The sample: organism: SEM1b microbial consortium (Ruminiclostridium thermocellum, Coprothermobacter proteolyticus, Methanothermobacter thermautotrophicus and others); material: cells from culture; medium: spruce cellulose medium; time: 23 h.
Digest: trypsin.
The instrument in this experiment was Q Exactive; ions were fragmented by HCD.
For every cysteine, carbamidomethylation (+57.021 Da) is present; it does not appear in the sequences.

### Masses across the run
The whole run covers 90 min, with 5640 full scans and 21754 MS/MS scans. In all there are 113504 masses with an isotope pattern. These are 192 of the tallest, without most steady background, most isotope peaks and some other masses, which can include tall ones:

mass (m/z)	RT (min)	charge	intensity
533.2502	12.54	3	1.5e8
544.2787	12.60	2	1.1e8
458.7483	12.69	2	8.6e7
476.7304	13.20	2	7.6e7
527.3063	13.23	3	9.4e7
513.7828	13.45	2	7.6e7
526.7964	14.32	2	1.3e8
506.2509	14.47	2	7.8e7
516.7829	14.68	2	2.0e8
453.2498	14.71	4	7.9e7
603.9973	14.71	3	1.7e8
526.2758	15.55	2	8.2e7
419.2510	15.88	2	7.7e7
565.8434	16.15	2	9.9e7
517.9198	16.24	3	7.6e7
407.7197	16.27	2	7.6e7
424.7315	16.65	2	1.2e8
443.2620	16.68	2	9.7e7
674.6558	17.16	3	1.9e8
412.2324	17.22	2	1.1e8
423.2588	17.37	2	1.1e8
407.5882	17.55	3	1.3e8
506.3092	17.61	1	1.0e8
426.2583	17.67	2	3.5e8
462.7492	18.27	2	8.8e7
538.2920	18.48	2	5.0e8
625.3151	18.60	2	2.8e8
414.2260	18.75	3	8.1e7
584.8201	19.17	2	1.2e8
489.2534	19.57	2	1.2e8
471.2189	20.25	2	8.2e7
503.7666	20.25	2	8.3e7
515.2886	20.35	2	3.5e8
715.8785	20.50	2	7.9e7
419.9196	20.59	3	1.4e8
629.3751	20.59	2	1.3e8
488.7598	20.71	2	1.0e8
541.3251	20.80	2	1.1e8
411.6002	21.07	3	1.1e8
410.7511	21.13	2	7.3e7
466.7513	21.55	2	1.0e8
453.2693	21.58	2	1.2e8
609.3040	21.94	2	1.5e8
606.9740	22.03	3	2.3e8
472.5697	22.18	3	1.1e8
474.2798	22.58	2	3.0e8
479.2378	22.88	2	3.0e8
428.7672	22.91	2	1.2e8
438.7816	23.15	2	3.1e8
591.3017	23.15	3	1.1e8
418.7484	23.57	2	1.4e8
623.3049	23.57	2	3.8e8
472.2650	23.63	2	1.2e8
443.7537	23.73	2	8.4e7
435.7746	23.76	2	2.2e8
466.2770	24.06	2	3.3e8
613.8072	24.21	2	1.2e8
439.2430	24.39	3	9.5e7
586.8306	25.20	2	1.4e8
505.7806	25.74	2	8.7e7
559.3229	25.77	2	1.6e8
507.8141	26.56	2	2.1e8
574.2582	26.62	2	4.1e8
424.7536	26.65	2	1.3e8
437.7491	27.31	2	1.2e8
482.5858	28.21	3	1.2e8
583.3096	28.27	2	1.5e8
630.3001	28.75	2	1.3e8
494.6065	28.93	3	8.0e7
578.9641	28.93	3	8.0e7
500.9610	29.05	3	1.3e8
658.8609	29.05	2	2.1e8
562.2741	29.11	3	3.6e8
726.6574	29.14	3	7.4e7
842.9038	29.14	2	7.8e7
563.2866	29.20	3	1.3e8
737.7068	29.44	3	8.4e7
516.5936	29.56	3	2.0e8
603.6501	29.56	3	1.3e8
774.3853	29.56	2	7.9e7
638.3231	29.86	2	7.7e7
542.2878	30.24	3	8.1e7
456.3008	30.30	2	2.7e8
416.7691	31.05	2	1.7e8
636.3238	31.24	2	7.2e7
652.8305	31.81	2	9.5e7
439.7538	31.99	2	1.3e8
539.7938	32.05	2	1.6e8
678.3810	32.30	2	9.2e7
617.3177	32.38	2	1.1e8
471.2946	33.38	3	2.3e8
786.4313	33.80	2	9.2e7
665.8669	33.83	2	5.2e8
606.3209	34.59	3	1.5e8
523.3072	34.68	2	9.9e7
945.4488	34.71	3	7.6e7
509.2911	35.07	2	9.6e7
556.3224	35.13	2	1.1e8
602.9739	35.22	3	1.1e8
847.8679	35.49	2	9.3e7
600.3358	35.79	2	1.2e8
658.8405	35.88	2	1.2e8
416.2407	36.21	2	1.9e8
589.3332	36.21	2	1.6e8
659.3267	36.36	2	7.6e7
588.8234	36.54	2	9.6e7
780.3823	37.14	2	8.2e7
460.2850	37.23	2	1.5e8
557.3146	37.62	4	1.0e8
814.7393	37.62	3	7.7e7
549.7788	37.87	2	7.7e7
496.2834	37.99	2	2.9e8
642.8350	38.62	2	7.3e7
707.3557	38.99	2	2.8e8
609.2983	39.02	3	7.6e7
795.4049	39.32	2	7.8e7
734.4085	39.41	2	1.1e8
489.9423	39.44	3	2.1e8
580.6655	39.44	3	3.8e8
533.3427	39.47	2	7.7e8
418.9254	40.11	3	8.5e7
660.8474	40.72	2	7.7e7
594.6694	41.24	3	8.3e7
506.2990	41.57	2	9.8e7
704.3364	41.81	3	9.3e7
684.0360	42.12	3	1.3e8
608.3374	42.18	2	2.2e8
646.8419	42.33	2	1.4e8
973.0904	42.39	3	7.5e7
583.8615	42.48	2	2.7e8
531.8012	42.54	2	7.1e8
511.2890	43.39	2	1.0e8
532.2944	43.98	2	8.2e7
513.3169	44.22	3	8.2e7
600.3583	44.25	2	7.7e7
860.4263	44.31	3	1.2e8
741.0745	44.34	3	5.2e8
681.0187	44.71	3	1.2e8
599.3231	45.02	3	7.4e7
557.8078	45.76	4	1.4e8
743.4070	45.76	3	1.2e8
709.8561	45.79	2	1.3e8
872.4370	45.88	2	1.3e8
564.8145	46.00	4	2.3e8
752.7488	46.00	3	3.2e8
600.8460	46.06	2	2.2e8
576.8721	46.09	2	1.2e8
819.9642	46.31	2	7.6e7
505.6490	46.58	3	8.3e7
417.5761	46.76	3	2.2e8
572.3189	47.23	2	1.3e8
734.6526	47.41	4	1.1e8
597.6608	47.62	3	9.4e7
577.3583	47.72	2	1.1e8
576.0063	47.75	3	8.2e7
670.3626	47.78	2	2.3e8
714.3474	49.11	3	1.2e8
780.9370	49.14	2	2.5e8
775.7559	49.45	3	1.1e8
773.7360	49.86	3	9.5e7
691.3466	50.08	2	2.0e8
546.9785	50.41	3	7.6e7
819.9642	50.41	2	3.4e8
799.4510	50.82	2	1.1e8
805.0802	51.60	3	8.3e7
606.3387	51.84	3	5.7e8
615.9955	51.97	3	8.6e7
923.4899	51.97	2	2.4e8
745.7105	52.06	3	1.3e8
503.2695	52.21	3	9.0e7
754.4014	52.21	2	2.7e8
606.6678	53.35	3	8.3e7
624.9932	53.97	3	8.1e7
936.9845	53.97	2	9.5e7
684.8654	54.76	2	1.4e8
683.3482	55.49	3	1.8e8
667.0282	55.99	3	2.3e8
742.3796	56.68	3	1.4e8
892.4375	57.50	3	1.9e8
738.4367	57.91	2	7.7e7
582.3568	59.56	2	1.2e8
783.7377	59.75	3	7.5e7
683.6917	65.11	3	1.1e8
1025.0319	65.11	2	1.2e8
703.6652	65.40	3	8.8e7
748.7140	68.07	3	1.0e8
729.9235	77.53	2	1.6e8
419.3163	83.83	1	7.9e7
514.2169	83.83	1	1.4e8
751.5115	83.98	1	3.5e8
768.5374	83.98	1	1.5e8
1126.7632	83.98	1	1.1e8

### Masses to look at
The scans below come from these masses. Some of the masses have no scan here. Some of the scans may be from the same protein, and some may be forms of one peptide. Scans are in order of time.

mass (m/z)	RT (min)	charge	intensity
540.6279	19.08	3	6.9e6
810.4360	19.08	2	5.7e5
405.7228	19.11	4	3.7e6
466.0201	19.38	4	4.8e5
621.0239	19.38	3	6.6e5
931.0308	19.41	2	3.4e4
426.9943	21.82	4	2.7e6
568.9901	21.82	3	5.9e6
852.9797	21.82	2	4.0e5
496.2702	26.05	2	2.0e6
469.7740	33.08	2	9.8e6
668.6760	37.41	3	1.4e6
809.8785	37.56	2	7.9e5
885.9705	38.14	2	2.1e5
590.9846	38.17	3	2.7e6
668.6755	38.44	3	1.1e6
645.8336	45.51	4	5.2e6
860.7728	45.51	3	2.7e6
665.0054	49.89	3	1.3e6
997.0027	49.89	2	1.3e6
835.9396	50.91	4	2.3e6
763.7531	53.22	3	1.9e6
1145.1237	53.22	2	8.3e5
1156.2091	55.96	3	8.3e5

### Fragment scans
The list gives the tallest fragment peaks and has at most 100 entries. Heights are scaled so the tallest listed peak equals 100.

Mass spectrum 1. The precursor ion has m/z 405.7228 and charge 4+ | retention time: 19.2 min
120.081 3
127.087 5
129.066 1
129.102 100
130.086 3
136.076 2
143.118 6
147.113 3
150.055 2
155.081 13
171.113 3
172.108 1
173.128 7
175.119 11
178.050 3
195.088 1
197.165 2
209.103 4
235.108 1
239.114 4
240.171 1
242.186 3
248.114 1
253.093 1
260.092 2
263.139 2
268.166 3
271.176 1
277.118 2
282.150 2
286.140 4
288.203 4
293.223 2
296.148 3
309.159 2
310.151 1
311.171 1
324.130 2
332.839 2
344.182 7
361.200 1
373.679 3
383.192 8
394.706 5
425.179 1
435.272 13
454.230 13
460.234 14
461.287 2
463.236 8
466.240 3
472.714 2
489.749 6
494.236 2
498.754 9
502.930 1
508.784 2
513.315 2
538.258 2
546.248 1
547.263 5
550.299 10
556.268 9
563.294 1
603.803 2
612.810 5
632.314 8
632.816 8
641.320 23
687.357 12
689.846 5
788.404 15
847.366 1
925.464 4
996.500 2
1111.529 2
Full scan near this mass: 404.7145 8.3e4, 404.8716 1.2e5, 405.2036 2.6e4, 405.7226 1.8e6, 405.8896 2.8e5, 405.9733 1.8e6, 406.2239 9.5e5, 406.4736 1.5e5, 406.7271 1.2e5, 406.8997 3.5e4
Peptide: IKPGIDAHTHDFIR
Estimated confidence: 99%
From: Diaminopimelate decarboxylase (lysA, A3DD89, Acetivibrio thermocellus)
Fragment annotation:
m/z 175.119: y1 +R
m/z 288.203: y2 +I
m/z 435.272: y3 +F
m/z 550.299: y4 +D
m/z 687.357: y5 +H
m/z 344.182: y5 2+
m/z 788.404: y6 +T
m/z 394.706: y6 2+
m/z 925.464: y7 +H
m/z 463.236: y7 2+
m/z 309.159: y7 3+
m/z 996.500: y8 +A
m/z 498.754: y8 2+
m/z 332.839: y8 3+
m/z 1111.529: y9 +D
m/z 556.268: y9 2+
m/z 612.810: y10 2+ +I
m/z 641.320: y11 2+ +G
m/z 689.846: y12 2+ +P
m/z 460.234: y12 3+
m/z 502.930: y13 3+ +K
m/z 242.186: b2 +IK
m/z 271.176: y2-NH3
m/z 454.230: y7-H2O 2+
m/z 489.749: y8-H2O 2+
m/z 547.263: y9-H2O 2+
m/z 603.803: y10-H2O 2+
m/z 632.314: y11-H2O 2+
m/z 127.087: internal-PG-CO
m/z 143.118: internal-GI-CO
m/z 155.081: internal-PG
m/z 171.113: internal-GI
m/z 209.103: internal-AH
m/z 239.114: internal-HT
m/z 253.093: internal-HD
m/z 268.166: internal-PGI
m/z 286.140: internal-GID
m/z 310.151: internal-AHT
m/z 324.130: internal-DAH
m/z 383.192: internal-PGID
m/z 425.179: internal-DAHT
m/z 120.081: imm(F)
m/z 632.816: y11-H2O 2+ iso1

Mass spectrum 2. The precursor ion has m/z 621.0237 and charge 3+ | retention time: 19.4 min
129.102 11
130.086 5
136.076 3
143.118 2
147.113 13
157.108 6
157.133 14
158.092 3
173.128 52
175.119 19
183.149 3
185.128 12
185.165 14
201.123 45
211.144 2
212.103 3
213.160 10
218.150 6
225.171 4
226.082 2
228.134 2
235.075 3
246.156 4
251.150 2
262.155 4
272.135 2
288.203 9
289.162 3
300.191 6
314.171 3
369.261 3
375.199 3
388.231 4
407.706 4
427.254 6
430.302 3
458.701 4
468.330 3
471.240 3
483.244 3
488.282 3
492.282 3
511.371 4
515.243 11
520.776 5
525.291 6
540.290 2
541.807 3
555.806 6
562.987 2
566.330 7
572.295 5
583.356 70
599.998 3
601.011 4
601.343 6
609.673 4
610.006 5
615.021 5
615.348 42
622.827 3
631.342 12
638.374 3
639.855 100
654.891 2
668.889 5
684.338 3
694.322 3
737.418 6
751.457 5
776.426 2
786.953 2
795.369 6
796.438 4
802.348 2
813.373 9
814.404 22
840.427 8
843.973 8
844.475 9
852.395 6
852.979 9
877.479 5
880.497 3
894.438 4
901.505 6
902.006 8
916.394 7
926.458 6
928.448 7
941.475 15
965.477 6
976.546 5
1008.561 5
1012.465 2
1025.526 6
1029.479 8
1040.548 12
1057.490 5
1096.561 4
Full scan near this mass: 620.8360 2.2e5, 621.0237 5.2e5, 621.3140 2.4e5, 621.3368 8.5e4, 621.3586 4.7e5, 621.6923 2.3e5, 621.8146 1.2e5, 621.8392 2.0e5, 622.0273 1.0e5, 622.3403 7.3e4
Peptide: RIVVDNRQELLHVNR
Estimated confidence: 99%
From: Diaminopimelate decarboxylase (lysA, A3DD89, Acetivibrio thermocellus)
Fragment annotation:
m/z 175.119: y1 +R
m/z 289.162: y2 +N
m/z 388.231: y3 +V
m/z 525.291: y4 +H
m/z 638.374: y5 +L
m/z 751.457: y6 +L
m/z 880.497: y7 +E
m/z 1008.561: y8 +Q
m/z 639.855: y10 2+ +NR
m/z 796.438: y13 2+ +VVD
m/z 852.979: y14 2+ +I
m/z 369.261: b3 +RIV
m/z 468.330: b4 +V
m/z 583.356: b5 +D
m/z 427.254: b7 2+ +NR
m/z 555.806: b9 2+ +QE
m/z 668.889: b11 2+ +LL
m/z 737.418: b12 2+ +H
m/z 786.953: b13 2+ +V
m/z 843.973: b14 2+ +N
m/z 157.108: y1-H2O
m/z 158.092: y1-NH3
m/z 272.135: y2-NH3
m/z 631.342: y10-NH3 2+
m/z 566.330: b5-NH3
m/z 615.021: precursor-H2O 3+
m/z 615.348: precursor-NH3 3+
m/z 185.165: internal-IV-CO
m/z 213.160: internal-IV
m/z 251.150: internal-LH
m/z 844.475: b14 2+ iso1
Probable second peptide in the scan: ALENPNDIEAR/2 at m/z 621.31, with b2 185.128, y2 246.156, b3 314.171, y3 375.199, y4 488.282, y7 814.404, y8 928.448, y9 1057.490

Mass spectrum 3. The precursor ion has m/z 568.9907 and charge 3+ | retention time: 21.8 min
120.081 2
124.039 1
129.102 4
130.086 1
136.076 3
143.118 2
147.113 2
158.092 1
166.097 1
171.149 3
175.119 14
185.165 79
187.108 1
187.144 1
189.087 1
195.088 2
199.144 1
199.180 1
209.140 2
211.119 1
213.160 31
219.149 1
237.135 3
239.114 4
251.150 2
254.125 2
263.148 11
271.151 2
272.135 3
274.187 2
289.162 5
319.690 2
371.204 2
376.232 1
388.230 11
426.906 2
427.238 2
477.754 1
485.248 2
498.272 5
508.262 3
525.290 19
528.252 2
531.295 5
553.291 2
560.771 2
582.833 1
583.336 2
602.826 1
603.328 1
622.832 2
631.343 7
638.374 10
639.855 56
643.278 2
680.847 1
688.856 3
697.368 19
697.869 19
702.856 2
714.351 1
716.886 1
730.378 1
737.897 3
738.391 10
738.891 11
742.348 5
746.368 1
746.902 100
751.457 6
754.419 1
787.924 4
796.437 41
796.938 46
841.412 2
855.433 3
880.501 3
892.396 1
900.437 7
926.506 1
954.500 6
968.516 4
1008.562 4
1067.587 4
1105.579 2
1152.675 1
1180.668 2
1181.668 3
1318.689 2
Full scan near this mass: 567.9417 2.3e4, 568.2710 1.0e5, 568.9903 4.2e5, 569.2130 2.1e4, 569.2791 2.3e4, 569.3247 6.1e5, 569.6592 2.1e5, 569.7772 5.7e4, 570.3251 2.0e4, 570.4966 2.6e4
Relative to scan 2, the neutral mass is about 156.10 Da lighter. Recurring here: scan 2's y3, y4, y5, y6, y7, y8, y10 2+ and y13 2+. Shifted by that mass, divided by the ion's charge: that scan's b3 to 213.160 (b2 here), b9 2+ to 477.754 (b8 2+ here).
Peptide: IVVDNRQELLHVNR
Estimated confidence: 99%
From: Diaminopimelate decarboxylase (lysA, A3DD89, Acetivibrio thermocellus)
Fragment annotation:
m/z 175.119: y1 +R
m/z 289.162: y2 +N
m/z 388.230: y3 +V
m/z 525.290: y4 +H
m/z 263.148: y4 2+
m/z 638.374: y5 +L
m/z 319.690: y5 2+
m/z 751.457: y6 +L
m/z 376.232: y6 2+
m/z 880.501: y7 +E
m/z 1008.562: y8 +Q
m/z 582.833: y9 2+ +R
m/z 639.855: y10 2+ +N
m/z 697.368: y11 2+ +D
m/z 746.902: y12 2+ +V
m/z 498.272: y12 3+
m/z 796.437: y13 2+ +V
m/z 531.295: y13 3+
m/z 213.160: b2 +IV
m/z 954.500: b8
m/z 477.754: b8 2+
m/z 1067.587: b9 +L
m/z 1180.668: b10 +L
m/z 158.092: y1-NH3
m/z 271.151: y2-H2O
m/z 272.135: y2-NH3
m/z 371.204: y3-NH3
m/z 508.262: y4-NH3
m/z 631.343: y10-NH3 2+
m/z 688.856: y11-NH3 2+
m/z 737.897: y12-H2O 2+
m/z 738.391: y12-NH3 2+
m/z 787.924: y13-NH3 2+
m/z 185.165: a2
m/z 926.506: a8
m/z 1152.675: a10
m/z 171.149: internal-VV-CO
m/z 199.144: internal-VV
m/z 209.140: internal-HV-CO
m/z 237.135: internal-HV
m/z 251.150: internal-LH
m/z 485.248: internal-VDNR
m/z 528.252: internal-NRQE
m/z 583.336: y9 2+ iso1
m/z 697.869: y11 2+ iso1
m/z 738.891: y12-NH3 2+ iso1
m/z 796.938: y13 2+ iso1
m/z 1181.668: b10 iso1

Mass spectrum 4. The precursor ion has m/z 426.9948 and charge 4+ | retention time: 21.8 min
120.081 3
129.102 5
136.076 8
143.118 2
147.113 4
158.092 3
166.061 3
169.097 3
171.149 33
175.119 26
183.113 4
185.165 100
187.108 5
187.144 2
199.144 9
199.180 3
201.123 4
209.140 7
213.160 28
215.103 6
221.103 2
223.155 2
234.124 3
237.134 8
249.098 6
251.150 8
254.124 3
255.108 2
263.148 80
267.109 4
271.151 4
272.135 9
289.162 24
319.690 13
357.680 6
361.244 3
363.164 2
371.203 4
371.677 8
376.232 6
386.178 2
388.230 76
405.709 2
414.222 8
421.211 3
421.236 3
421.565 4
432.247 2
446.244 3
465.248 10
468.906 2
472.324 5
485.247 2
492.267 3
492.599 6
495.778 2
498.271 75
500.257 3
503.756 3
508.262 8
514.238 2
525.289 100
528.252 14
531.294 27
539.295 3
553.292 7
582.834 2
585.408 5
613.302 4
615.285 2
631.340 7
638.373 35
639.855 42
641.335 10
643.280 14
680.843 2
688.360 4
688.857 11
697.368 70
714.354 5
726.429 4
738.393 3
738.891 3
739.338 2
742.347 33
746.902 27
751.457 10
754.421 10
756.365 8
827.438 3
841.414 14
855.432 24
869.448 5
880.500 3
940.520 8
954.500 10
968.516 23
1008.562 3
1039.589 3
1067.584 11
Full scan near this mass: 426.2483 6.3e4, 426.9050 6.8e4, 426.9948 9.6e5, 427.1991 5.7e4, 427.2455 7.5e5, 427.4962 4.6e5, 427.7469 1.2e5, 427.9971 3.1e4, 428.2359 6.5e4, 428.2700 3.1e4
The same neutral mass as scan 3, in a different charge state and at about the same time. Recurring here: scan 3's y7, y8, y9 2+, y10 2+, y11 2+, y12 2+, y12 3+ and y13 3+.
Peptide: IVVDNRQELLHVNR
Estimated confidence: 99%
From: Diaminopimelate decarboxylase (lysA, A3DD89, Acetivibrio thermocellus)
Fragment annotation:
m/z 175.119: y1 +R
m/z 289.162: y2 +N
m/z 388.230: y3 +V
m/z 525.289: y4 +H
m/z 263.148: y4 2+
m/z 638.373: y5 +L
m/z 319.690: y5 2+
m/z 751.457: y6 +L
m/z 376.232: y6 2+
m/z 880.500: y7 +E
m/z 1008.562: y8 +Q
m/z 582.834: y9 2+ +R
m/z 639.855: y10 2+ +N
m/z 697.368: y11 2+ +D
m/z 465.248: y11 3+
m/z 746.902: y12 2+ +V
m/z 498.271: y12 3+
m/z 531.294: y13 3+ +V
m/z 213.160: b2 +IV
m/z 954.500: b8
m/z 1067.584: b9 +L
m/z 158.092: y1-NH3
m/z 271.151: y2-H2O
m/z 272.135: y2-NH3
m/z 371.203: y3-NH3
m/z 508.262: y4-NH3
m/z 495.778: y8-H2O 2+
m/z 631.340: y10-NH3 2+
m/z 688.360: y11-H2O 2+
m/z 688.857: y11-NH3 2+
m/z 738.393: y12-NH3 2+
m/z 185.165: a2
m/z 1039.589: a9
m/z 171.149: internal-VV-CO
m/z 187.108: internal-VD-CO
m/z 199.144: internal-VV
m/z 209.140: internal-HV-CO
m/z 215.103: internal-VD
m/z 223.155: internal-LH-CO
m/z 237.134: internal-HV
m/z 251.150: internal-LH
m/z 386.178: internal-DNR
m/z 485.247: internal-VDNR
m/z 514.238: internal-DNRQ
m/z 528.252: internal-NRQE
m/z 738.891: y12-NH3 2+ iso1

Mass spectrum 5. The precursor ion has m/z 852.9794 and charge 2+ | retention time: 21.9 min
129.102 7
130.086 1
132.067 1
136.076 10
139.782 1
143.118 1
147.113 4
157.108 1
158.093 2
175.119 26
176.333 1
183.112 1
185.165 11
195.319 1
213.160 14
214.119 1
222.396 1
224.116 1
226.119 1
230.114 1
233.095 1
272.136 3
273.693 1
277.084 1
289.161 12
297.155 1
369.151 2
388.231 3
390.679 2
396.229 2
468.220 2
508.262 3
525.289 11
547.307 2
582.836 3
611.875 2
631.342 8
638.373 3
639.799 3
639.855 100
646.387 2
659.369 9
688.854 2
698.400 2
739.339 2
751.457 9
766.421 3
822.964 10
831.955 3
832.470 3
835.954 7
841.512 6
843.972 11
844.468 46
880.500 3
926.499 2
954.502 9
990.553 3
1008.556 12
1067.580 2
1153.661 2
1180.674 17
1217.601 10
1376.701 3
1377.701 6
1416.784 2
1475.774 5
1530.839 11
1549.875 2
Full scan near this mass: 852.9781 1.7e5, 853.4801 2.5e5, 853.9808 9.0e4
The same neutral mass as scan 4, in a different charge state and at about the same time. Recurring here: that scan's y3, y4, y5, y6, y7, y8, y9 2+ and y10 2+.
Peptide: IVVDNRQELLHVNR
Estimated confidence: 99%
From: Diaminopimelate decarboxylase (lysA, A3DD89, Acetivibrio thermocellus)
Fragment annotation:
m/z 175.119: y1 +R
m/z 289.161: y2 +N
m/z 388.231: y3 +V
m/z 525.289: y4 +H
m/z 638.373: y5 +L
m/z 751.457: y6 +L
m/z 880.500: y7 +E
m/z 1008.556: y8 +Q
m/z 582.836: y9 2+ +R
m/z 639.855: y10 2+ +N
m/z 213.160: b2 +IV
m/z 954.502: b8
m/z 1067.580: b9 +L
m/z 1180.674: b10 +L
m/z 659.369: b11 2+ +H
m/z 1416.784: b12 +V
m/z 1530.839: b13 +N
m/z 157.108: y1-H2O
m/z 158.093: y1-NH3
m/z 272.136: y2-NH3
m/z 508.262: y4-NH3
m/z 990.553: y8-H2O
m/z 631.342: y10-NH3 2+
m/z 1376.701: y11-NH3
m/z 688.854: y11-NH3 2+
m/z 1475.774: y12-NH3
m/z 185.165: a2
m/z 926.499: a8
m/z 843.972: precursor-H2O 2+
m/z 844.468: precursor-NH3 2+
m/z 214.119: internal-VN

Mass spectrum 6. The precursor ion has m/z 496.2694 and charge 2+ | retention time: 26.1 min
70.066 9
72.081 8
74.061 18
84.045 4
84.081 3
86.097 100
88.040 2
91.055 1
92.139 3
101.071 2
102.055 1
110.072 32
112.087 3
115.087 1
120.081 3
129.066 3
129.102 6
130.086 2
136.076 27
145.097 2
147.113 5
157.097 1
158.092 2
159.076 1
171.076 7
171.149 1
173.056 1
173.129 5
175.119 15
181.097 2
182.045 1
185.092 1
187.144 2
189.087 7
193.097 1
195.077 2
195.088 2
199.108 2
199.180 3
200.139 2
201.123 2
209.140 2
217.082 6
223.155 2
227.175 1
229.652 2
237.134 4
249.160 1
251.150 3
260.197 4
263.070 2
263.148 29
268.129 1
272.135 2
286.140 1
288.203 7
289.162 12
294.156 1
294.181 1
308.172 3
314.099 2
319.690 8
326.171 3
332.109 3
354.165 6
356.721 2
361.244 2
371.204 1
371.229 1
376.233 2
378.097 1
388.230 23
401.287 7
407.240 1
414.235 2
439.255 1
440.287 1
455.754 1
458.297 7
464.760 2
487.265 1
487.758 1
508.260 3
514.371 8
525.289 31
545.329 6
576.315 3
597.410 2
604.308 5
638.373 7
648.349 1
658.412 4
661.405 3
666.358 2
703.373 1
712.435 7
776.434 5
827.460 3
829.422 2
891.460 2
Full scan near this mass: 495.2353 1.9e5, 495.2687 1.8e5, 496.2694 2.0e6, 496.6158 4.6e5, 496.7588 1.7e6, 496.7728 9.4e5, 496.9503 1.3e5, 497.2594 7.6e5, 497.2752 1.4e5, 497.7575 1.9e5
Relative to scan 5, this peptide measures about 713.42 Da lighter. Recurring here: that scan's y1, y2, y3, y4 and y5. Moved by the same mass: that scan's b9 to 354.165 (b3 here), b12 to 703.373 (b6 here).
Peptide: (pyro)-QELLHVNR
Estimated confidence: 99%
From: Diaminopimelate decarboxylase (lysA, A3DD89, Acetivibrio thermocellus)
Fragment annotation:
m/z 175.119: y1 +R
m/z 289.162: y2 +N
m/z 388.230: y3 +V
m/z 525.289: y4 +H
m/z 263.148: y4 2+
m/z 638.373: y5 +L
m/z 319.690: y5 2+
m/z 376.233: y6 2+ +L
m/z 354.165: b3 +(pyro)-QEL
m/z 604.308: b5 +LH
m/z 703.373: b6 +V
m/z 158.092: y1-NH3
m/z 272.135: y2-NH3
m/z 371.204: y3-NH3
m/z 508.260: y4-NH3
m/z 84.045: a1
m/z 326.171: a3
m/z 576.315: a5
m/z 487.265: precursor-H2O 2+
m/z 487.758: precursor-NH3 2+
m/z 199.180: internal-LL-CO
m/z 209.140: internal-HV-CO
m/z 223.155: internal-LH-CO
m/z 227.175: internal-LL
m/z 237.134: internal-HV
m/z 251.150: internal-LH
m/z 72.081: imm(V)
m/z 86.097: imm(L/I)
m/z 101.071: imm(Q)
m/z 102.055: imm(E)
m/z 110.072: imm(H)
m/z 112.087: imm(R-NH3)
Probable second peptide in the scan: TDDM(ox)LIIR/2 at m/z 496.76, with b2 217.082, y2 288.203, b3 332.109, y3 401.287, y4 514.371, y5 661.405, y6 776.434, y7 891.460

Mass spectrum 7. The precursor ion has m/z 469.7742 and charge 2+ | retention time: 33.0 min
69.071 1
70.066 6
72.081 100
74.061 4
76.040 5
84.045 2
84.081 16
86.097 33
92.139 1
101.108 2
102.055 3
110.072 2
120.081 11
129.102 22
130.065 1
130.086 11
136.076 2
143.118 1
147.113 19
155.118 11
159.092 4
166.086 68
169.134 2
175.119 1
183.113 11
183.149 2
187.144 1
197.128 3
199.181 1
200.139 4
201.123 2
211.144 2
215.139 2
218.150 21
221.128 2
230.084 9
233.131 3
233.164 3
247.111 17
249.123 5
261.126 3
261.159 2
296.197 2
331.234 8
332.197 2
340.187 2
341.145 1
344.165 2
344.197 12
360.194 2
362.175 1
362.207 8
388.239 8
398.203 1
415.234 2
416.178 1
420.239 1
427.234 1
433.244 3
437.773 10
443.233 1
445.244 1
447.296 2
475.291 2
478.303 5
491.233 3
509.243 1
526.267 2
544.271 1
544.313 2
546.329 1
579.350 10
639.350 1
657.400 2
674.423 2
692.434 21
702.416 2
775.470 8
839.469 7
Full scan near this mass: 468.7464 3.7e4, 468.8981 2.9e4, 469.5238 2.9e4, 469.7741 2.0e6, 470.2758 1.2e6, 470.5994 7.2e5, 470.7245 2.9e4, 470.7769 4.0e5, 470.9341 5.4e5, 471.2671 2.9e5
Peptide: VM(ox)LTFIAK
Estimated confidence: 99%
From: Diaminopimelate decarboxylase (lysA, A3DD89, Acetivibrio thermocellus)
Fragment annotation:
m/z 147.113: y1 +K
m/z 218.150: y2 +A
m/z 331.234: y3 +I
m/z 478.303: y4 +F
m/z 579.350: y5 +T
m/z 692.434: y6 +L
m/z 839.469: y7 +M(ox)
m/z 420.239: y7 2+
m/z 247.111: b2 +VM(ox)
m/z 360.194: b3 +L
m/z 129.102: y1-H2O
m/z 130.086: y1-NH3
m/z 200.139: y2-H2O
m/z 201.123: y2-NH3
m/z 674.423: y6-H2O
m/z 775.470: y7-CH4SO
m/z 388.239: y7-CH4SO 2+
m/z 183.113: b2-CH4SO
m/z 296.197: b3-CH4SO
m/z 443.233: b4-H2O
m/z 544.313: b5-CH4SO
m/z 657.400: b6-CH4SO
m/z 332.197: a3
m/z 437.773: precursor-CH4SO 2+
m/z 187.144: internal-LT-CO
m/z 197.128: internal-LT-H2O
m/z 215.139: internal-LT
m/z 221.128: internal-TF-CO
m/z 233.131: internal-M(ox)L-CO
m/z 233.164: internal-FI-CO
m/z 249.123: internal-TF
m/z 261.126: internal-M(ox)L
m/z 261.159: internal-FI
m/z 344.165: internal-M(ox)LT-H2O
m/z 344.197: internal-LTF-H2O
m/z 362.175: internal-M(ox)LT
m/z 362.207: internal-LTF
m/z 433.244: internal-TFIA
m/z 475.291: internal-LTFI
m/z 509.243: internal-M(ox)LTF
m/z 72.081: imm(V)
m/z 74.061: imm(T)
m/z 84.081: imm(K-NH3)
m/z 86.097: imm(L/I)
m/z 101.108: imm(K)
m/z 120.081: imm(F)

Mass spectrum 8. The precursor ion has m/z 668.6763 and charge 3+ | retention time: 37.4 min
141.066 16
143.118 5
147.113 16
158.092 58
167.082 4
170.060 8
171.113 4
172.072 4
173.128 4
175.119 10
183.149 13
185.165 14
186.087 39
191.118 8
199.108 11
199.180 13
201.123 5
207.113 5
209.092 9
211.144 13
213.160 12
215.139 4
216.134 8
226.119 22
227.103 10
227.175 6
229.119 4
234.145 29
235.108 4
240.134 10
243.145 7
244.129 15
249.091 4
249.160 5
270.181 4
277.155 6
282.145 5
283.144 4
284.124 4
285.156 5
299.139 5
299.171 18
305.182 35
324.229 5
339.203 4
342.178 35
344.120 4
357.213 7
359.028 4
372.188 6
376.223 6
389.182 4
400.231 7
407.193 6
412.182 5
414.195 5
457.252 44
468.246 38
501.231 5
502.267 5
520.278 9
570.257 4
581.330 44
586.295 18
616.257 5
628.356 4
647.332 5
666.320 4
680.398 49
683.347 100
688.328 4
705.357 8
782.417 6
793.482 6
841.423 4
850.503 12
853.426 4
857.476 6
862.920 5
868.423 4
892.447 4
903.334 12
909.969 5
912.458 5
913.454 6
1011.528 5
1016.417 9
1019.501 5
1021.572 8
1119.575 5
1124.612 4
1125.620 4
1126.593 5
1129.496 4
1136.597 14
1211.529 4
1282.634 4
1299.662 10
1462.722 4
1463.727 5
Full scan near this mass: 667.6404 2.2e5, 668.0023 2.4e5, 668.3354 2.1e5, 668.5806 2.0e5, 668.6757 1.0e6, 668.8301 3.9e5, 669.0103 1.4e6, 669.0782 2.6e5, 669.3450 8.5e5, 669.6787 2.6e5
Peptide: NALDKYYN(deam)GNGLVLYASK
Estimated confidence: 80%
Close rivals: NALDKYYNGN(deam)GLVLYASK - 15%
The peaks do not settle the modification site.
From: Diaminopimelate decarboxylase (lysA, A3DD89, Acetivibrio thermocellus)
Fragment annotation under the best match:
m/z 147.113: y1 +K
m/z 234.145: y2 +S
m/z 305.182: y3 +A
m/z 468.246: y4 +Y
m/z 581.330: y5 +L
m/z 680.398: y6 +V
m/z 793.482: y7 +L
m/z 850.503: y8 +G
m/z 1021.572: y10 +GN
m/z 1136.597: y11 +N(deam)
m/z 1299.662: y12 +Y
m/z 1462.722: y13 +Y
m/z 853.426: y15 2+ +DK
m/z 909.969: y16 2+ +L
m/z 186.087: b2 +NA
m/z 299.171: b3 +L
m/z 414.195: b4 +D
m/z 705.357: b6 +KY
m/z 868.423: b7 +Y
m/z 1211.529: b11
m/z 216.134: y2-H2O
m/z 1119.575: y11-NH3
m/z 1282.634: y12-NH3
m/z 282.145: b3-NH3
m/z 688.328: b6-NH3
m/z 841.423: b15-H2O 2+
m/z 158.092: a2
m/z 143.118: internal-GL-CO
m/z 171.113: internal-GL
m/z 172.072: internal-GN
m/z 185.165: internal-LV-CO
m/z 201.123: internal-LD-CO
m/z 207.113: internal-YA-CO
m/z 213.160: internal-LV
m/z 229.119: internal-LD
m/z 235.108: internal-YA
m/z 244.129: internal-DK
m/z 249.160: internal-LY-CO
m/z 270.181: internal-GLV
m/z 277.155: internal-LY
m/z 285.156: internal-NGL
m/z 342.178: internal-GNGL
m/z 344.120: internal-N(deam)GNG
m/z 357.213: internal-LDK
m/z 376.223: internal-VLY
m/z 407.193: internal-DKY
m/z 520.278: internal-LDKY
m/z 570.257: internal-DKYY
m/z 1463.727: y13 iso1

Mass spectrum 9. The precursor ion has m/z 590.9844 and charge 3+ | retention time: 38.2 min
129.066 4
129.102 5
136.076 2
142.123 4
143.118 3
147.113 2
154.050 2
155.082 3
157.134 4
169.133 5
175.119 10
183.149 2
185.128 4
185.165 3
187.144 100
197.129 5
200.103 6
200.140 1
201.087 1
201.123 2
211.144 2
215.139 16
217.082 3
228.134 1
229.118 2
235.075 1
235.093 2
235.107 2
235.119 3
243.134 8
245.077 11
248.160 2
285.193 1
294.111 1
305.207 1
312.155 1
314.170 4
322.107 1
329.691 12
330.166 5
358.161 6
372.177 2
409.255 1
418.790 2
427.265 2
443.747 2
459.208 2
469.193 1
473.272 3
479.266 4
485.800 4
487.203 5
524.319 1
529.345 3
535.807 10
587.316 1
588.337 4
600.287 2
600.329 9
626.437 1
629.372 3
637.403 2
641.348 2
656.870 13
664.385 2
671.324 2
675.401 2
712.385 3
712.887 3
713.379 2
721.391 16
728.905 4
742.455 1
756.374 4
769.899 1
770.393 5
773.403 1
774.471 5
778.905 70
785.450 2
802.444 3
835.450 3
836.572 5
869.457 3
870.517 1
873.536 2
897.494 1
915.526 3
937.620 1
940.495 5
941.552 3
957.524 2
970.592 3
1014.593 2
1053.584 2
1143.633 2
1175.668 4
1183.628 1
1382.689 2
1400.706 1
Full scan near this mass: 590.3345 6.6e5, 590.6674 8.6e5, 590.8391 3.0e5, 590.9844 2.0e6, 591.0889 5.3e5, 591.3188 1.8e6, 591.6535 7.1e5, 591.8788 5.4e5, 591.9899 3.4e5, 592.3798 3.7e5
Peptide: TIDELELAIDNNVRR
Estimated confidence: 99%
From: Diaminopimelate decarboxylase (lysA, A3DD89, Acetivibrio thermocellus)
Fragment annotation:
m/z 175.119: y1 +R
m/z 329.691: y5 2+
m/z 773.403: y6 +D
m/z 443.747: y7 2+ +I
m/z 957.524: y8 +A
m/z 479.266: y8 2+
m/z 535.807: y9 2+ +L
m/z 600.329: y10 2+ +E
m/z 656.870: y11 2+ +L
m/z 721.391: y12 2+ +E
m/z 778.905: y13 2+ +D
m/z 835.450: y14 2+ +I
m/z 215.139: b2 +TI
m/z 330.166: b3 +D
m/z 459.208: b4 +E
m/z 641.348: y5-NH3
m/z 756.374: y6-NH3
m/z 869.457: y7-NH3
m/z 940.495: y8-NH3
m/z 1053.584: y9-NH3
m/z 712.385: y12-H2O 2+
m/z 769.899: y13-H2O 2+
m/z 770.393: y13-NH3 2+
m/z 197.129: b2-H2O
m/z 312.155: b3-H2O
m/z 187.144: a2
m/z 157.134: internal-LA-CO
m/z 185.128: internal-LA
m/z 201.123: internal-ID-CO
m/z 217.082: internal-DE-CO
m/z 229.118: internal-ID
m/z 243.134: internal-EL
m/z 245.077: internal-DE
m/z 314.170: internal-ELA
m/z 358.161: internal-IDE
m/z 372.177: internal-ELE
m/z 487.203: internal-DELE
m/z 712.887: y12-H2O 2+ iso1

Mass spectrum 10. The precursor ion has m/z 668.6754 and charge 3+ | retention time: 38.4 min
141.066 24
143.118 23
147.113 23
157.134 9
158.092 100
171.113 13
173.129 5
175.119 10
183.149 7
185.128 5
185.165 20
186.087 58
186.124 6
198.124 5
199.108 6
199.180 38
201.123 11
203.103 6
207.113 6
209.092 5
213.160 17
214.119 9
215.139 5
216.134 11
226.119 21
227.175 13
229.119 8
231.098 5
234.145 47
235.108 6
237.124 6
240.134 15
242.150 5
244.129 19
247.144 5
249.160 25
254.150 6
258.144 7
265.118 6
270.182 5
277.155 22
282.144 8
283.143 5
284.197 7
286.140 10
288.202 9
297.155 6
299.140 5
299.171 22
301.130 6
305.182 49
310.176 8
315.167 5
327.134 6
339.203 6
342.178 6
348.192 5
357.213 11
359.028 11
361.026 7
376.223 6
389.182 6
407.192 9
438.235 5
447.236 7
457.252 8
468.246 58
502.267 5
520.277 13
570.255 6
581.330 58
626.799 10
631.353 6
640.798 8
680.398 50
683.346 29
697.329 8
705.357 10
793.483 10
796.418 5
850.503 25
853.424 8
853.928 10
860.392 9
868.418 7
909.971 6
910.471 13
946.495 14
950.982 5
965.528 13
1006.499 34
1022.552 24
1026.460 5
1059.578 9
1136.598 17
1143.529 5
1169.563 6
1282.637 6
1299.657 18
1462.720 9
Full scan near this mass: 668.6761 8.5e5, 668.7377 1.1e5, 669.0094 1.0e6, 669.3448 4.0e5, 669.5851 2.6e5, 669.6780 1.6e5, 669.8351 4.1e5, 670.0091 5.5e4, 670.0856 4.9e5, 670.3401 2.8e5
Peptide: NALDKYYNGN(deam)GLVLYASK
Estimated confidence: 99%
From: Diaminopimelate decarboxylase (lysA, A3DD89, Acetivibrio thermocellus)
Fragment annotation:
m/z 147.113: y1 +K
m/z 234.145: y2 +S
m/z 305.182: y3 +A
m/z 468.246: y4 +Y
m/z 581.330: y5 +L
m/z 680.398: y6 +V
m/z 793.483: y7 +L
m/z 850.503: y8 +G
m/z 965.528: y9 +N(deam)
m/z 1022.552: y10 +G
m/z 1136.598: y11 +N
m/z 1299.657: y12 +Y
m/z 1462.720: y13 +Y
m/z 853.424: y15 2+ +DK
m/z 909.971: y16 2+ +L
m/z 186.087: b2 +NA
m/z 299.171: b3 +L
m/z 705.357: b6 +DKY
m/z 868.418: b7 +Y
m/z 216.134: y2-H2O
m/z 1282.637: y12-NH3
m/z 282.144: b3-NH3
m/z 158.092: a2
m/z 143.118: internal-GL-CO
m/z 157.134: internal-AL-CO
m/z 171.113: internal-GL
m/z 185.128: internal-AL
m/z 185.165: internal-LV-CO
m/z 201.123: internal-LD-CO
m/z 207.113: internal-YA-CO
m/z 213.160: internal-LV
m/z 229.119: internal-LD
m/z 235.108: internal-YA
m/z 244.129: internal-DK
m/z 249.160: internal-LY-CO
m/z 270.182: internal-GLV
m/z 277.155: internal-LY
m/z 286.140: internal-N(deam)GL
m/z 299.140: internal-YY-CO
m/z 327.134: internal-YY
m/z 348.192: internal-LYA
m/z 357.213: internal-LDK
m/z 376.223: internal-VLY
m/z 407.192: internal-DKY
m/z 520.277: internal-LDKY
m/z 570.255: internal-DKYY
m/z 853.928: y15 2+ iso1
m/z 910.471: y16 2+ iso1

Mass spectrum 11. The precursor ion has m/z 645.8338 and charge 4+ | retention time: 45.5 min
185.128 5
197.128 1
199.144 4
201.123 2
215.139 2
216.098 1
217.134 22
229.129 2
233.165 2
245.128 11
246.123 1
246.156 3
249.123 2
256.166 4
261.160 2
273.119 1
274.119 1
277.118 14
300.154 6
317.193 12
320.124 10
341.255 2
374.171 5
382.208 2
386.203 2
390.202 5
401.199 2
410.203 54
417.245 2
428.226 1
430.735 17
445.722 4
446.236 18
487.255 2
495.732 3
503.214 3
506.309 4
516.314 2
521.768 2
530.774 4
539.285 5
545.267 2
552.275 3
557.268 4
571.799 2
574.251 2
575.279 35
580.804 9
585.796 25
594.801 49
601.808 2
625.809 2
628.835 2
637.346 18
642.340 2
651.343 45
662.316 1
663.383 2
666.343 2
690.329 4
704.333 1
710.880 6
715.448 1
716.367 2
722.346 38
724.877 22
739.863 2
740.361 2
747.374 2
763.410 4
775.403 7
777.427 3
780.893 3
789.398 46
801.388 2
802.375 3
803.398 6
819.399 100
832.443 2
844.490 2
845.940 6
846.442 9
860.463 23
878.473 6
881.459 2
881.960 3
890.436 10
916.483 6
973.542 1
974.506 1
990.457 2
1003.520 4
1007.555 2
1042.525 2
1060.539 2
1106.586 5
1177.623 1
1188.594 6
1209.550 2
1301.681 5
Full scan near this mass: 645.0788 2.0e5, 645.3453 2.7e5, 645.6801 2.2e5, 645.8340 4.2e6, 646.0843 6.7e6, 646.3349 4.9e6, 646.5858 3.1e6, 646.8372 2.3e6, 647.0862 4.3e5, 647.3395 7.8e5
Peptide: VVGLHCHIGSQIFELAPFEEAAR
Estimated confidence: 99%
From: Diaminopimelate decarboxylase (lysA, A3DD89, Acetivibrio thermocellus)
Fragment annotation:
m/z 246.156: y2 +AR
m/z 317.193: y3 +A
m/z 446.236: y4 +E
m/z 575.279: y5 +E
m/z 722.346: y6 +F
m/z 819.399: y7 +P
m/z 410.203: y7 2+
m/z 890.436: y8 +A
m/z 445.722: y8 2+
m/z 1003.520: y9 +L
m/z 199.144: b2 +VV
m/z 256.166: b3 +G
m/z 506.309: b5 +LH
m/z 666.343: b6 +C
m/z 803.398: b7 +H
m/z 916.483: b8 +I
m/z 487.255: b9 2+ +G
m/z 1060.539: b10 +S
m/z 530.774: b10 2+
m/z 1188.594: b11 +Q
m/z 594.801: b11 2+
m/z 1301.681: b12 +I
m/z 651.343: b12 2+
m/z 724.877: b13 2+ +F
m/z 789.398: b14 2+ +E
m/z 845.940: b15 2+ +L
m/z 881.459: b16 2+ +A
m/z 229.129: y2-NH3
m/z 428.226: y4-H2O
m/z 557.268: y5-H2O
m/z 704.333: y6-H2O
m/z 801.388: y7-H2O
m/z 802.375: y7-NH3
m/z 401.199: y7-H2O 2+
m/z 1042.525: b10-H2O
m/z 521.768: b10-H2O 2+
m/z 585.796: b11-H2O 2+
m/z 642.340: b12-H2O 2+
m/z 716.367: b13-NH3 2+
m/z 775.403: a7
m/z 185.128: internal-LA
m/z 216.098: internal-SQ
m/z 217.134: internal-PF-CO
m/z 233.165: internal-IF-CO
m/z 245.128: internal-PF
m/z 249.123: internal-FE-CO
m/z 261.160: internal-IF
m/z 273.119: internal-GSQ
m/z 277.118: internal-FE
m/z 374.171: internal-PFE
m/z 386.203: internal-IGSQ
m/z 390.202: internal-IFE
m/z 503.214: internal-PFEE
m/z 574.251: internal-PFEEA
m/z 846.442: b15 2+ iso1
m/z 881.960: b16 2+ iso1

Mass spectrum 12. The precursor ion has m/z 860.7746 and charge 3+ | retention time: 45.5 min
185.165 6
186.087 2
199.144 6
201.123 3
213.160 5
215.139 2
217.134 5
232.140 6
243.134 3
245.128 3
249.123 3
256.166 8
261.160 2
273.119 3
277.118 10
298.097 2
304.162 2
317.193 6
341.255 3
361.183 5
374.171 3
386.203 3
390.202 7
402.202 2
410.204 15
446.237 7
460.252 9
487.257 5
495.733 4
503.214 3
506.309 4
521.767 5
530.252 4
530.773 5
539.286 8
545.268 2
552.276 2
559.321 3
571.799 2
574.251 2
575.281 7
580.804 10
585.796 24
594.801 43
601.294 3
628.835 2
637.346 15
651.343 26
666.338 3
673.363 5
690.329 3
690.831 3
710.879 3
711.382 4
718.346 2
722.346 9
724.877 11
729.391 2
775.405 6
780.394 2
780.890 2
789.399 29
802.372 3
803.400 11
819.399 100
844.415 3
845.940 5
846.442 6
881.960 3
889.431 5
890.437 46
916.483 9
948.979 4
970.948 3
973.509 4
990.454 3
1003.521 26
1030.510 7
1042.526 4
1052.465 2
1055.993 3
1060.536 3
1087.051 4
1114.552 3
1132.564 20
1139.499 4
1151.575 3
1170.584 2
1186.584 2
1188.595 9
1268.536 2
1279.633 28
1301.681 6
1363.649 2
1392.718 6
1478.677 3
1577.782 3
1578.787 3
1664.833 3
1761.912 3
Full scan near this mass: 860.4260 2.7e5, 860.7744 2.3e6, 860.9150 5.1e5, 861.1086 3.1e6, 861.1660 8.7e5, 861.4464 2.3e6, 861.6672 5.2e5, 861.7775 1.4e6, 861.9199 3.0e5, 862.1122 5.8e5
Same neutral mass as scan 11, in a different charge state and at about the same time. Recurring here: scan 11's y3, y4, y5, y6, y7, y7 2+, y8 and y9.
Peptide: VVGLHCHIGSQIFELAPFEEAAR
Estimated confidence: 99%
From: Diaminopimelate decarboxylase (lysA, A3DD89, Acetivibrio thermocellus)
Fragment annotation:
m/z 317.193: y3 +AAR
m/z 446.237: y4 +E
m/z 575.281: y5 +E
m/z 722.346: y6 +F
m/z 819.399: y7 +P
m/z 410.204: y7 2+
m/z 890.437: y8 +A
m/z 1003.521: y9 +L
m/z 1132.564: y10 +E
m/z 1279.633: y11 +F
m/z 1392.718: y12 +I
m/z 1664.833: y15 +GSQ
m/z 199.144: b2 +VV
m/z 256.166: b3 +G
m/z 506.309: b5 +LH
m/z 666.338: b6 +C
m/z 803.400: b7 +H
m/z 402.202: b7 2+
m/z 916.483: b8 +I
m/z 973.509: b9 +G
m/z 487.257: b9 2+
m/z 1060.536: b10 +S
m/z 530.773: b10 2+
m/z 1188.595: b11 +Q
m/z 594.801: b11 2+
m/z 1301.681: b12 +I
m/z 651.343: b12 2+
m/z 724.877: b13 2+ +F
m/z 1577.782: b14 +E
m/z 789.399: b14 2+
m/z 845.940: b15 2+ +L
m/z 1761.912: b16 +A
m/z 802.372: y7-NH3
m/z 1114.552: y10-H2O
m/z 948.979: y17-H2O 2+
m/z 1042.526: b10-H2O
m/z 521.767: b10-H2O 2+
m/z 1170.584: b11-H2O
m/z 585.796: b11-H2O 2+
m/z 780.394: b14-H2O 2+
m/z 780.890: b14-NH3 2+
m/z 775.405: a7
m/z 215.139: internal-EL-CO
m/z 217.134: internal-PF-CO
m/z 243.134: internal-EL
m/z 245.128: internal-PF
m/z 249.123: internal-FE-CO
m/z 261.160: internal-IF
m/z 273.119: internal-GSQ
m/z 277.118: internal-FE
m/z 298.097: internal-HC
m/z 374.171: internal-PFE
m/z 386.203: internal-IGSQ
m/z 390.202: internal-IFE
m/z 503.214: internal-PFEE
m/z 574.251: internal-PFEEA
m/z 846.442: b15 2+ iso1
m/z 1578.787: b14 iso1

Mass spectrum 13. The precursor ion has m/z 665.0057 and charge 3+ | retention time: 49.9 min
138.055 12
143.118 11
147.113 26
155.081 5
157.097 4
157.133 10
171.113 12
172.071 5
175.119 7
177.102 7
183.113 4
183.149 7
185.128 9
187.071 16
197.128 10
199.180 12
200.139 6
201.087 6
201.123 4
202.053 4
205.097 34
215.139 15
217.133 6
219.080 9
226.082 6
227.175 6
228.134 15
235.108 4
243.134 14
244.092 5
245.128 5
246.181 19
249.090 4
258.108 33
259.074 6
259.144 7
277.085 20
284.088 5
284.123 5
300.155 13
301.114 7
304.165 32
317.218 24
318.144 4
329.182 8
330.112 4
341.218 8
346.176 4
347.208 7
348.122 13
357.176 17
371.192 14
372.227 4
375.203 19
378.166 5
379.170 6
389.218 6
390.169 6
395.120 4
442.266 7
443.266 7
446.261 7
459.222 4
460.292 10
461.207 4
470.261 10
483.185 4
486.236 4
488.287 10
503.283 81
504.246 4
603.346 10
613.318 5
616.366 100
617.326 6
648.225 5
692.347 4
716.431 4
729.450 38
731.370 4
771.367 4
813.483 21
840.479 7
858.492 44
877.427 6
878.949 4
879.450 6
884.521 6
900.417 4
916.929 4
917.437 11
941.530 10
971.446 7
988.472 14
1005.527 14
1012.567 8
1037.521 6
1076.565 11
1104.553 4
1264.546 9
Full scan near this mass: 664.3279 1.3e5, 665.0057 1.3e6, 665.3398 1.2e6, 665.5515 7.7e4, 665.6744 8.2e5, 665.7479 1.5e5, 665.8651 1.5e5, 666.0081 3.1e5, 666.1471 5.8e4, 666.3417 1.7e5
Peptide: FGVALENGEAM(ox)EIIGEAVK
Estimated confidence: 99%
From: Diaminopimelate decarboxylase (lysA, A3DD89, Acetivibrio thermocellus)
Fragment annotation:
m/z 147.113: y1 +K
m/z 246.181: y2 +V
m/z 317.218: y3 +A
m/z 446.261: y4 +E
m/z 503.283: y5 +G
m/z 616.366: y6 +I
m/z 729.450: y7 +I
m/z 858.492: y8 +E
m/z 1005.527: y9 +M(ox)
m/z 1076.565: y10 +A
m/z 205.097: b2 +FG
m/z 304.165: b3 +V
m/z 375.203: b4 +A
m/z 488.287: b5 +L
m/z 617.326: b6 +E
m/z 731.370: b7 +N
m/z 917.437: b9 +GE
m/z 988.472: b10 +A
m/z 1264.546: b12 +M(ox)E
m/z 840.479: y8-H2O
m/z 941.530: y9-CH4SO
m/z 1012.567: y10-CH4SO
m/z 771.367: b8-NH3
m/z 900.417: b9-NH3
m/z 971.446: b10-NH3
m/z 177.102: a2
m/z 347.208: a4
m/z 460.292: a5
m/z 143.118: internal-VA-CO
m/z 157.097: internal-GV
m/z 157.133: internal-AL-CO
m/z 171.113: internal-VA
m/z 172.071: internal-NG
m/z 185.128: internal-AL
m/z 187.071: internal-GE
m/z 199.180: internal-II-CO
m/z 201.087: internal-EA
m/z 215.139: internal-LE-CO
m/z 219.080: internal-AM(ox)
m/z 226.082: internal-EN-H2O
m/z 227.175: internal-II
m/z 228.134: internal-GVA
m/z 243.134: internal-LE
m/z 244.092: internal-EN
m/z 249.090: internal-M(ox)E-CO
m/z 258.108: internal-GEA
m/z 259.074: internal-M(ox)E-H2O
m/z 277.085: internal-M(ox)E
m/z 300.155: internal-IGE
m/z 301.114: internal-ENG
m/z 330.112: internal-EAM(ox)-H2O
m/z 341.218: internal-GVAL
m/z 348.122: internal-EAM(ox)
m/z 357.176: internal-LEN
m/z 371.192: internal-IGEA
m/z 390.169: internal-M(ox)EI
m/z 461.207: internal-AM(ox)EI

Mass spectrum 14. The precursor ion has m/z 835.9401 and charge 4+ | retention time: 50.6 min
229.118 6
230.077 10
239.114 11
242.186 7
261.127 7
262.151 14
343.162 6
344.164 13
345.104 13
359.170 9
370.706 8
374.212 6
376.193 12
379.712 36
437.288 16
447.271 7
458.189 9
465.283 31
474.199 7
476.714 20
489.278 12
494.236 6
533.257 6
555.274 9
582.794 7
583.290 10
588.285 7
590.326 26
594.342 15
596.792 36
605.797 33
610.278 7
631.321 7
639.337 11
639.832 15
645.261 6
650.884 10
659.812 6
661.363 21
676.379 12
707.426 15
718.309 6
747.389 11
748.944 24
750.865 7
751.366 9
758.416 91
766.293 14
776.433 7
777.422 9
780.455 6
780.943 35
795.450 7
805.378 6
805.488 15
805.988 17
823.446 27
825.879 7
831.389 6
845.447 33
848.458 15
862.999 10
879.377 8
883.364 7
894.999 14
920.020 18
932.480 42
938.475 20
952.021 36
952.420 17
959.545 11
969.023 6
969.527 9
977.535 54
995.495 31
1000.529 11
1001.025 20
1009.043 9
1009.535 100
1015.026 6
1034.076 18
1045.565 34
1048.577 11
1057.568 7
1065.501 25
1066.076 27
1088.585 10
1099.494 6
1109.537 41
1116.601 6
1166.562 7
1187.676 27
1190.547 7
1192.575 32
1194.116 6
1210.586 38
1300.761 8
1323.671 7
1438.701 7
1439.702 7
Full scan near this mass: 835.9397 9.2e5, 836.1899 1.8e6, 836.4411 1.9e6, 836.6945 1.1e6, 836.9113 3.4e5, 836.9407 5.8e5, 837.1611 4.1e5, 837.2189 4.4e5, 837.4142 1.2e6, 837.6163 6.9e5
Peptide: not identified

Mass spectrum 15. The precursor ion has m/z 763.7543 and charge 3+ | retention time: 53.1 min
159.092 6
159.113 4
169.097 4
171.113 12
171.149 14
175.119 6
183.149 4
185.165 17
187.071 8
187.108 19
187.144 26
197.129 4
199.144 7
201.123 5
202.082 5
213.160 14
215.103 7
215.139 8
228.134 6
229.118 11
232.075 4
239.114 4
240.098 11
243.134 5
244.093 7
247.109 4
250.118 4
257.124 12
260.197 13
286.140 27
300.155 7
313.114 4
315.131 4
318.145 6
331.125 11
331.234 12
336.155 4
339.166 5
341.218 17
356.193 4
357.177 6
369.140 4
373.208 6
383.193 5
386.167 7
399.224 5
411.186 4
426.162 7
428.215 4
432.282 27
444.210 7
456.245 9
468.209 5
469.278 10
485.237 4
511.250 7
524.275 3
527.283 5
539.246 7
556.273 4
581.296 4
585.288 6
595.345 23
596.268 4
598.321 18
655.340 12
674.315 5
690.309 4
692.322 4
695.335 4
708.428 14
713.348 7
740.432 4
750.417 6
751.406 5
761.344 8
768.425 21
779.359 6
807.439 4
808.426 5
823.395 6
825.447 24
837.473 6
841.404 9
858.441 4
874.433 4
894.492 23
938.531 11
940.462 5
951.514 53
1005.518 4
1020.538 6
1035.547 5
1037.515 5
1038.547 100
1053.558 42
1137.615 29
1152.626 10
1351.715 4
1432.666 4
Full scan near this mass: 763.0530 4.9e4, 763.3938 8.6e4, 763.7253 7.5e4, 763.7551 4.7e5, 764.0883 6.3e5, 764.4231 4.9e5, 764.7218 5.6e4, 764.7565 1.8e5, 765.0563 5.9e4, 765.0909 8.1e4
Peptide: IVQQEGLGLDVVSGGELYTAIK
Estimated confidence: 99%
From: Diaminopimelate decarboxylase (lysA, A3DD89, Acetivibrio thermocellus)
Fragment annotation:
m/z 260.197: y2 +IK
m/z 331.234: y3 +A
m/z 432.282: y4 +T
m/z 595.345: y5 +Y
m/z 708.428: y6 +L
m/z 837.473: y7 +E
m/z 894.492: y8 +G
m/z 951.514: y9 +G
m/z 1038.547: y10 +S
m/z 1137.615: y11 +V
m/z 1351.715: y13 +DV
m/z 213.160: b2 +IV
m/z 341.218: b3 +Q
m/z 469.278: b4 +Q
m/z 598.321: b5 +E
m/z 655.340: b6 +G
m/z 768.425: b7 +L
m/z 825.447: b8 +G
m/z 938.531: b9 +L
m/z 1053.558: b10 +D
m/z 1152.626: b11 +V
m/z 1020.538: y10-H2O
m/z 581.296: b5-NH3
m/z 750.417: b7-H2O
m/z 751.406: b7-NH3
m/z 807.439: b8-H2O
m/z 808.426: b8-NH3
m/z 1035.547: b10-H2O
m/z 185.165: a2
m/z 740.432: a7
m/z 159.113: internal-VS-CO
m/z 169.097: internal-VS-H2O
m/z 171.113: internal-GL
m/z 171.149: internal-VV-CO
m/z 187.071: internal-EG
m/z 187.108: internal-VS
m/z 199.144: internal-VV
m/z 201.123: internal-LD-CO
m/z 202.082: internal-SGG
m/z 215.103: internal-DV
m/z 215.139: internal-EL-CO
m/z 228.134: internal-VQ
m/z 229.118: internal-LD
m/z 243.134: internal-EL
m/z 244.093: internal-GGE
m/z 257.124: internal-QQ
m/z 286.140: internal-GLD
m/z 300.155: internal-EGL
m/z 315.131: internal-QEG
m/z 318.145: internal-YTA-H2O
m/z 331.125: internal-SGGE
m/z 336.155: internal-YTA
m/z 356.193: internal-VQQ
m/z 357.177: internal-EGLG
m/z 386.167: internal-QQE
m/z 399.224: internal-LGLD
m/z 428.215: internal-QEGL
m/z 485.237: internal-VQQE

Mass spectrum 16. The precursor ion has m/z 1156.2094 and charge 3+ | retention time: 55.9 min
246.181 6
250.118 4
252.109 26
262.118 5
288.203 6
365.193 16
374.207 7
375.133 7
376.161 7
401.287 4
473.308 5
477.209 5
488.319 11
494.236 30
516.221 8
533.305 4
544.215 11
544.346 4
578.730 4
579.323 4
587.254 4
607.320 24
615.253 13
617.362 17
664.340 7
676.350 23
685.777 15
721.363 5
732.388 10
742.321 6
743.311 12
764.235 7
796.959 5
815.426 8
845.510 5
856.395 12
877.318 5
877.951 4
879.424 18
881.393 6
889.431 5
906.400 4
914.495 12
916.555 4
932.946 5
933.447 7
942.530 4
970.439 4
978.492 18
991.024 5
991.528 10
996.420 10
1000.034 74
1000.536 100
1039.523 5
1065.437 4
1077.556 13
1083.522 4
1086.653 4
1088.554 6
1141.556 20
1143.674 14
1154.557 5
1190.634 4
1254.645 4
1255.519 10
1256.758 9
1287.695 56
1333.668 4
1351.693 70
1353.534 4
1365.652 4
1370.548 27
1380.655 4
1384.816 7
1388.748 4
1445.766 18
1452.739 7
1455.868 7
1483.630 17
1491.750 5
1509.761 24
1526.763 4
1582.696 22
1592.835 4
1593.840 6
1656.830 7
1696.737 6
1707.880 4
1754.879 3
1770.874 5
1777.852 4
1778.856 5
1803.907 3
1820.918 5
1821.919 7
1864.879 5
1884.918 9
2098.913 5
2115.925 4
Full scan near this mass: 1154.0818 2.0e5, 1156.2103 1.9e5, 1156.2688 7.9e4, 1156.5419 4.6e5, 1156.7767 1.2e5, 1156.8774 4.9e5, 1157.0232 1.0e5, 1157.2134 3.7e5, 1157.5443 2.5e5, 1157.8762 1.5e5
Peptide: NHLEIGGCDCVDLVNNFGTPLYVM(ox)DESLIR
Estimated confidence: 99%
From: Diaminopimelate decarboxylase (lysA, A3DD89, Acetivibrio thermocellus)
Fragment annotation:
m/z 288.203: y2 +IR
m/z 401.287: y3 +L
m/z 488.319: y4 +S
m/z 617.362: y5 +E
m/z 732.388: y6 +D
m/z 879.424: y7 +M(ox)
m/z 978.492: y8 +V
m/z 1141.556: y9 +Y
m/z 1254.645: y10 +L
m/z 1351.693: y11 +P
m/z 676.350: y11 2+
m/z 1452.739: y12 +T
m/z 1509.761: y13 +G
m/z 1656.830: y14 +F
m/z 1770.874: y15 +N
m/z 1884.918: y16 +N
m/z 252.109: b2 +NH
m/z 365.193: b3 +L
m/z 494.236: b4 +E
m/z 607.320: b5 +I
m/z 664.340: b6 +G
m/z 721.363: b7 +G
m/z 881.393: b8 +C
m/z 996.420: b9 +D
m/z 578.730: b10 2+ +C
m/z 1255.519: b11 +V
m/z 1370.548: b12 +D
m/z 685.777: b12 2+
m/z 1483.630: b13 +L
m/z 742.321: b13 2+
m/z 1582.696: b14 +V
m/z 1696.737: b15 +N
m/z 2115.925: b19
m/z 815.426: y7-CH4SO
m/z 914.495: y8-CH4SO
m/z 1077.556: y9-CH4SO
m/z 1190.634: y10-CH4SO
m/z 1287.695: y11-CH4SO
m/z 1388.748: y12-CH4SO
m/z 1445.766: y13-CH4SO
m/z 1491.750: y13-H2O
m/z 1592.835: y14-CH4SO
m/z 1820.918: y16-CH4SO
m/z 477.209: b4-NH3
m/z 2098.913: b19-NH3
m/z 579.323: a5
m/z 262.118: internal-NF
m/z 374.207: internal-PLY
m/z 375.133: internal-DCV
m/z 376.161: internal-NNF
m/z 1593.840: y14-CH4SO iso1
m/z 1821.919: y16-CH4SO iso1

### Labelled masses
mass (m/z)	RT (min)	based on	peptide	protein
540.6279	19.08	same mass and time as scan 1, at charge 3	IKPGIDAHTHDFIR	lysA
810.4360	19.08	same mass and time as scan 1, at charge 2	IKPGIDAHTHDFIR	lysA
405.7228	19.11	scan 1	IKPGIDAHTHDFIR	lysA
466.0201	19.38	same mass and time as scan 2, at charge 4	RIVVDNRQELLHVNR	lysA
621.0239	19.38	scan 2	RIVVDNRQELLHVNR	lysA
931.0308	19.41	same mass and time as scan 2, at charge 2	RIVVDNRQELLHVNR	lysA
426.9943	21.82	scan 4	IVVDNRQELLHVNR	lysA
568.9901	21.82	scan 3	IVVDNRQELLHVNR	lysA
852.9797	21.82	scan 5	IVVDNRQELLHVNR	lysA
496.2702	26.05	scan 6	(pyro)-QELLHVNR	lysA
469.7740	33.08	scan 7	VM(ox)LTFIAK	lysA
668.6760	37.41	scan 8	NALDKYYN(deam)GNGLVLYASK (site uncertain)	lysA
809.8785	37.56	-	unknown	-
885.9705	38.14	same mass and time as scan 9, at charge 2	TIDELELAIDNNVRR	lysA
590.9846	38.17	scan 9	TIDELELAIDNNVRR	lysA
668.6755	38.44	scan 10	NALDKYYNGN(deam)GLVLYASK	lysA
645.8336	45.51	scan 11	VVGLHCHIGSQIFELAPFEEAAR	lysA
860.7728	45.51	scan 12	VVGLHCHIGSQIFELAPFEEAAR	lysA
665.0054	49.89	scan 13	FGVALENGEAM(ox)EIIGEAVK	lysA
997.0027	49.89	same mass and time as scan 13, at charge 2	FGVALENGEAM(ox)EIIGEAVK	lysA
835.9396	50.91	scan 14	unknown	-
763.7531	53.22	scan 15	IVQQEGLGLDVVSGGELYTAIK	lysA
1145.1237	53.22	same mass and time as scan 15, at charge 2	IVQQEGLGLDVVSGGELYTAIK	lysA
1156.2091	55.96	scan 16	NHLEIGGCDCVDLVNNFGTPLYVM(ox)DESLIR	lysA

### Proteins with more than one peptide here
- Scans 1, 2, 3, 4, 5, 6, 7, 8, 9, 10, 11, 12, 13, 15 and 16: 11 peptides of Diaminopimelate decarboxylase (lysA, A3DD89, Acetivibrio thermocellus). These scans cover residues 13-42, 50-67, 77-98, 114-142, 157-170, 178-196 and 202-232 of its 437 residues.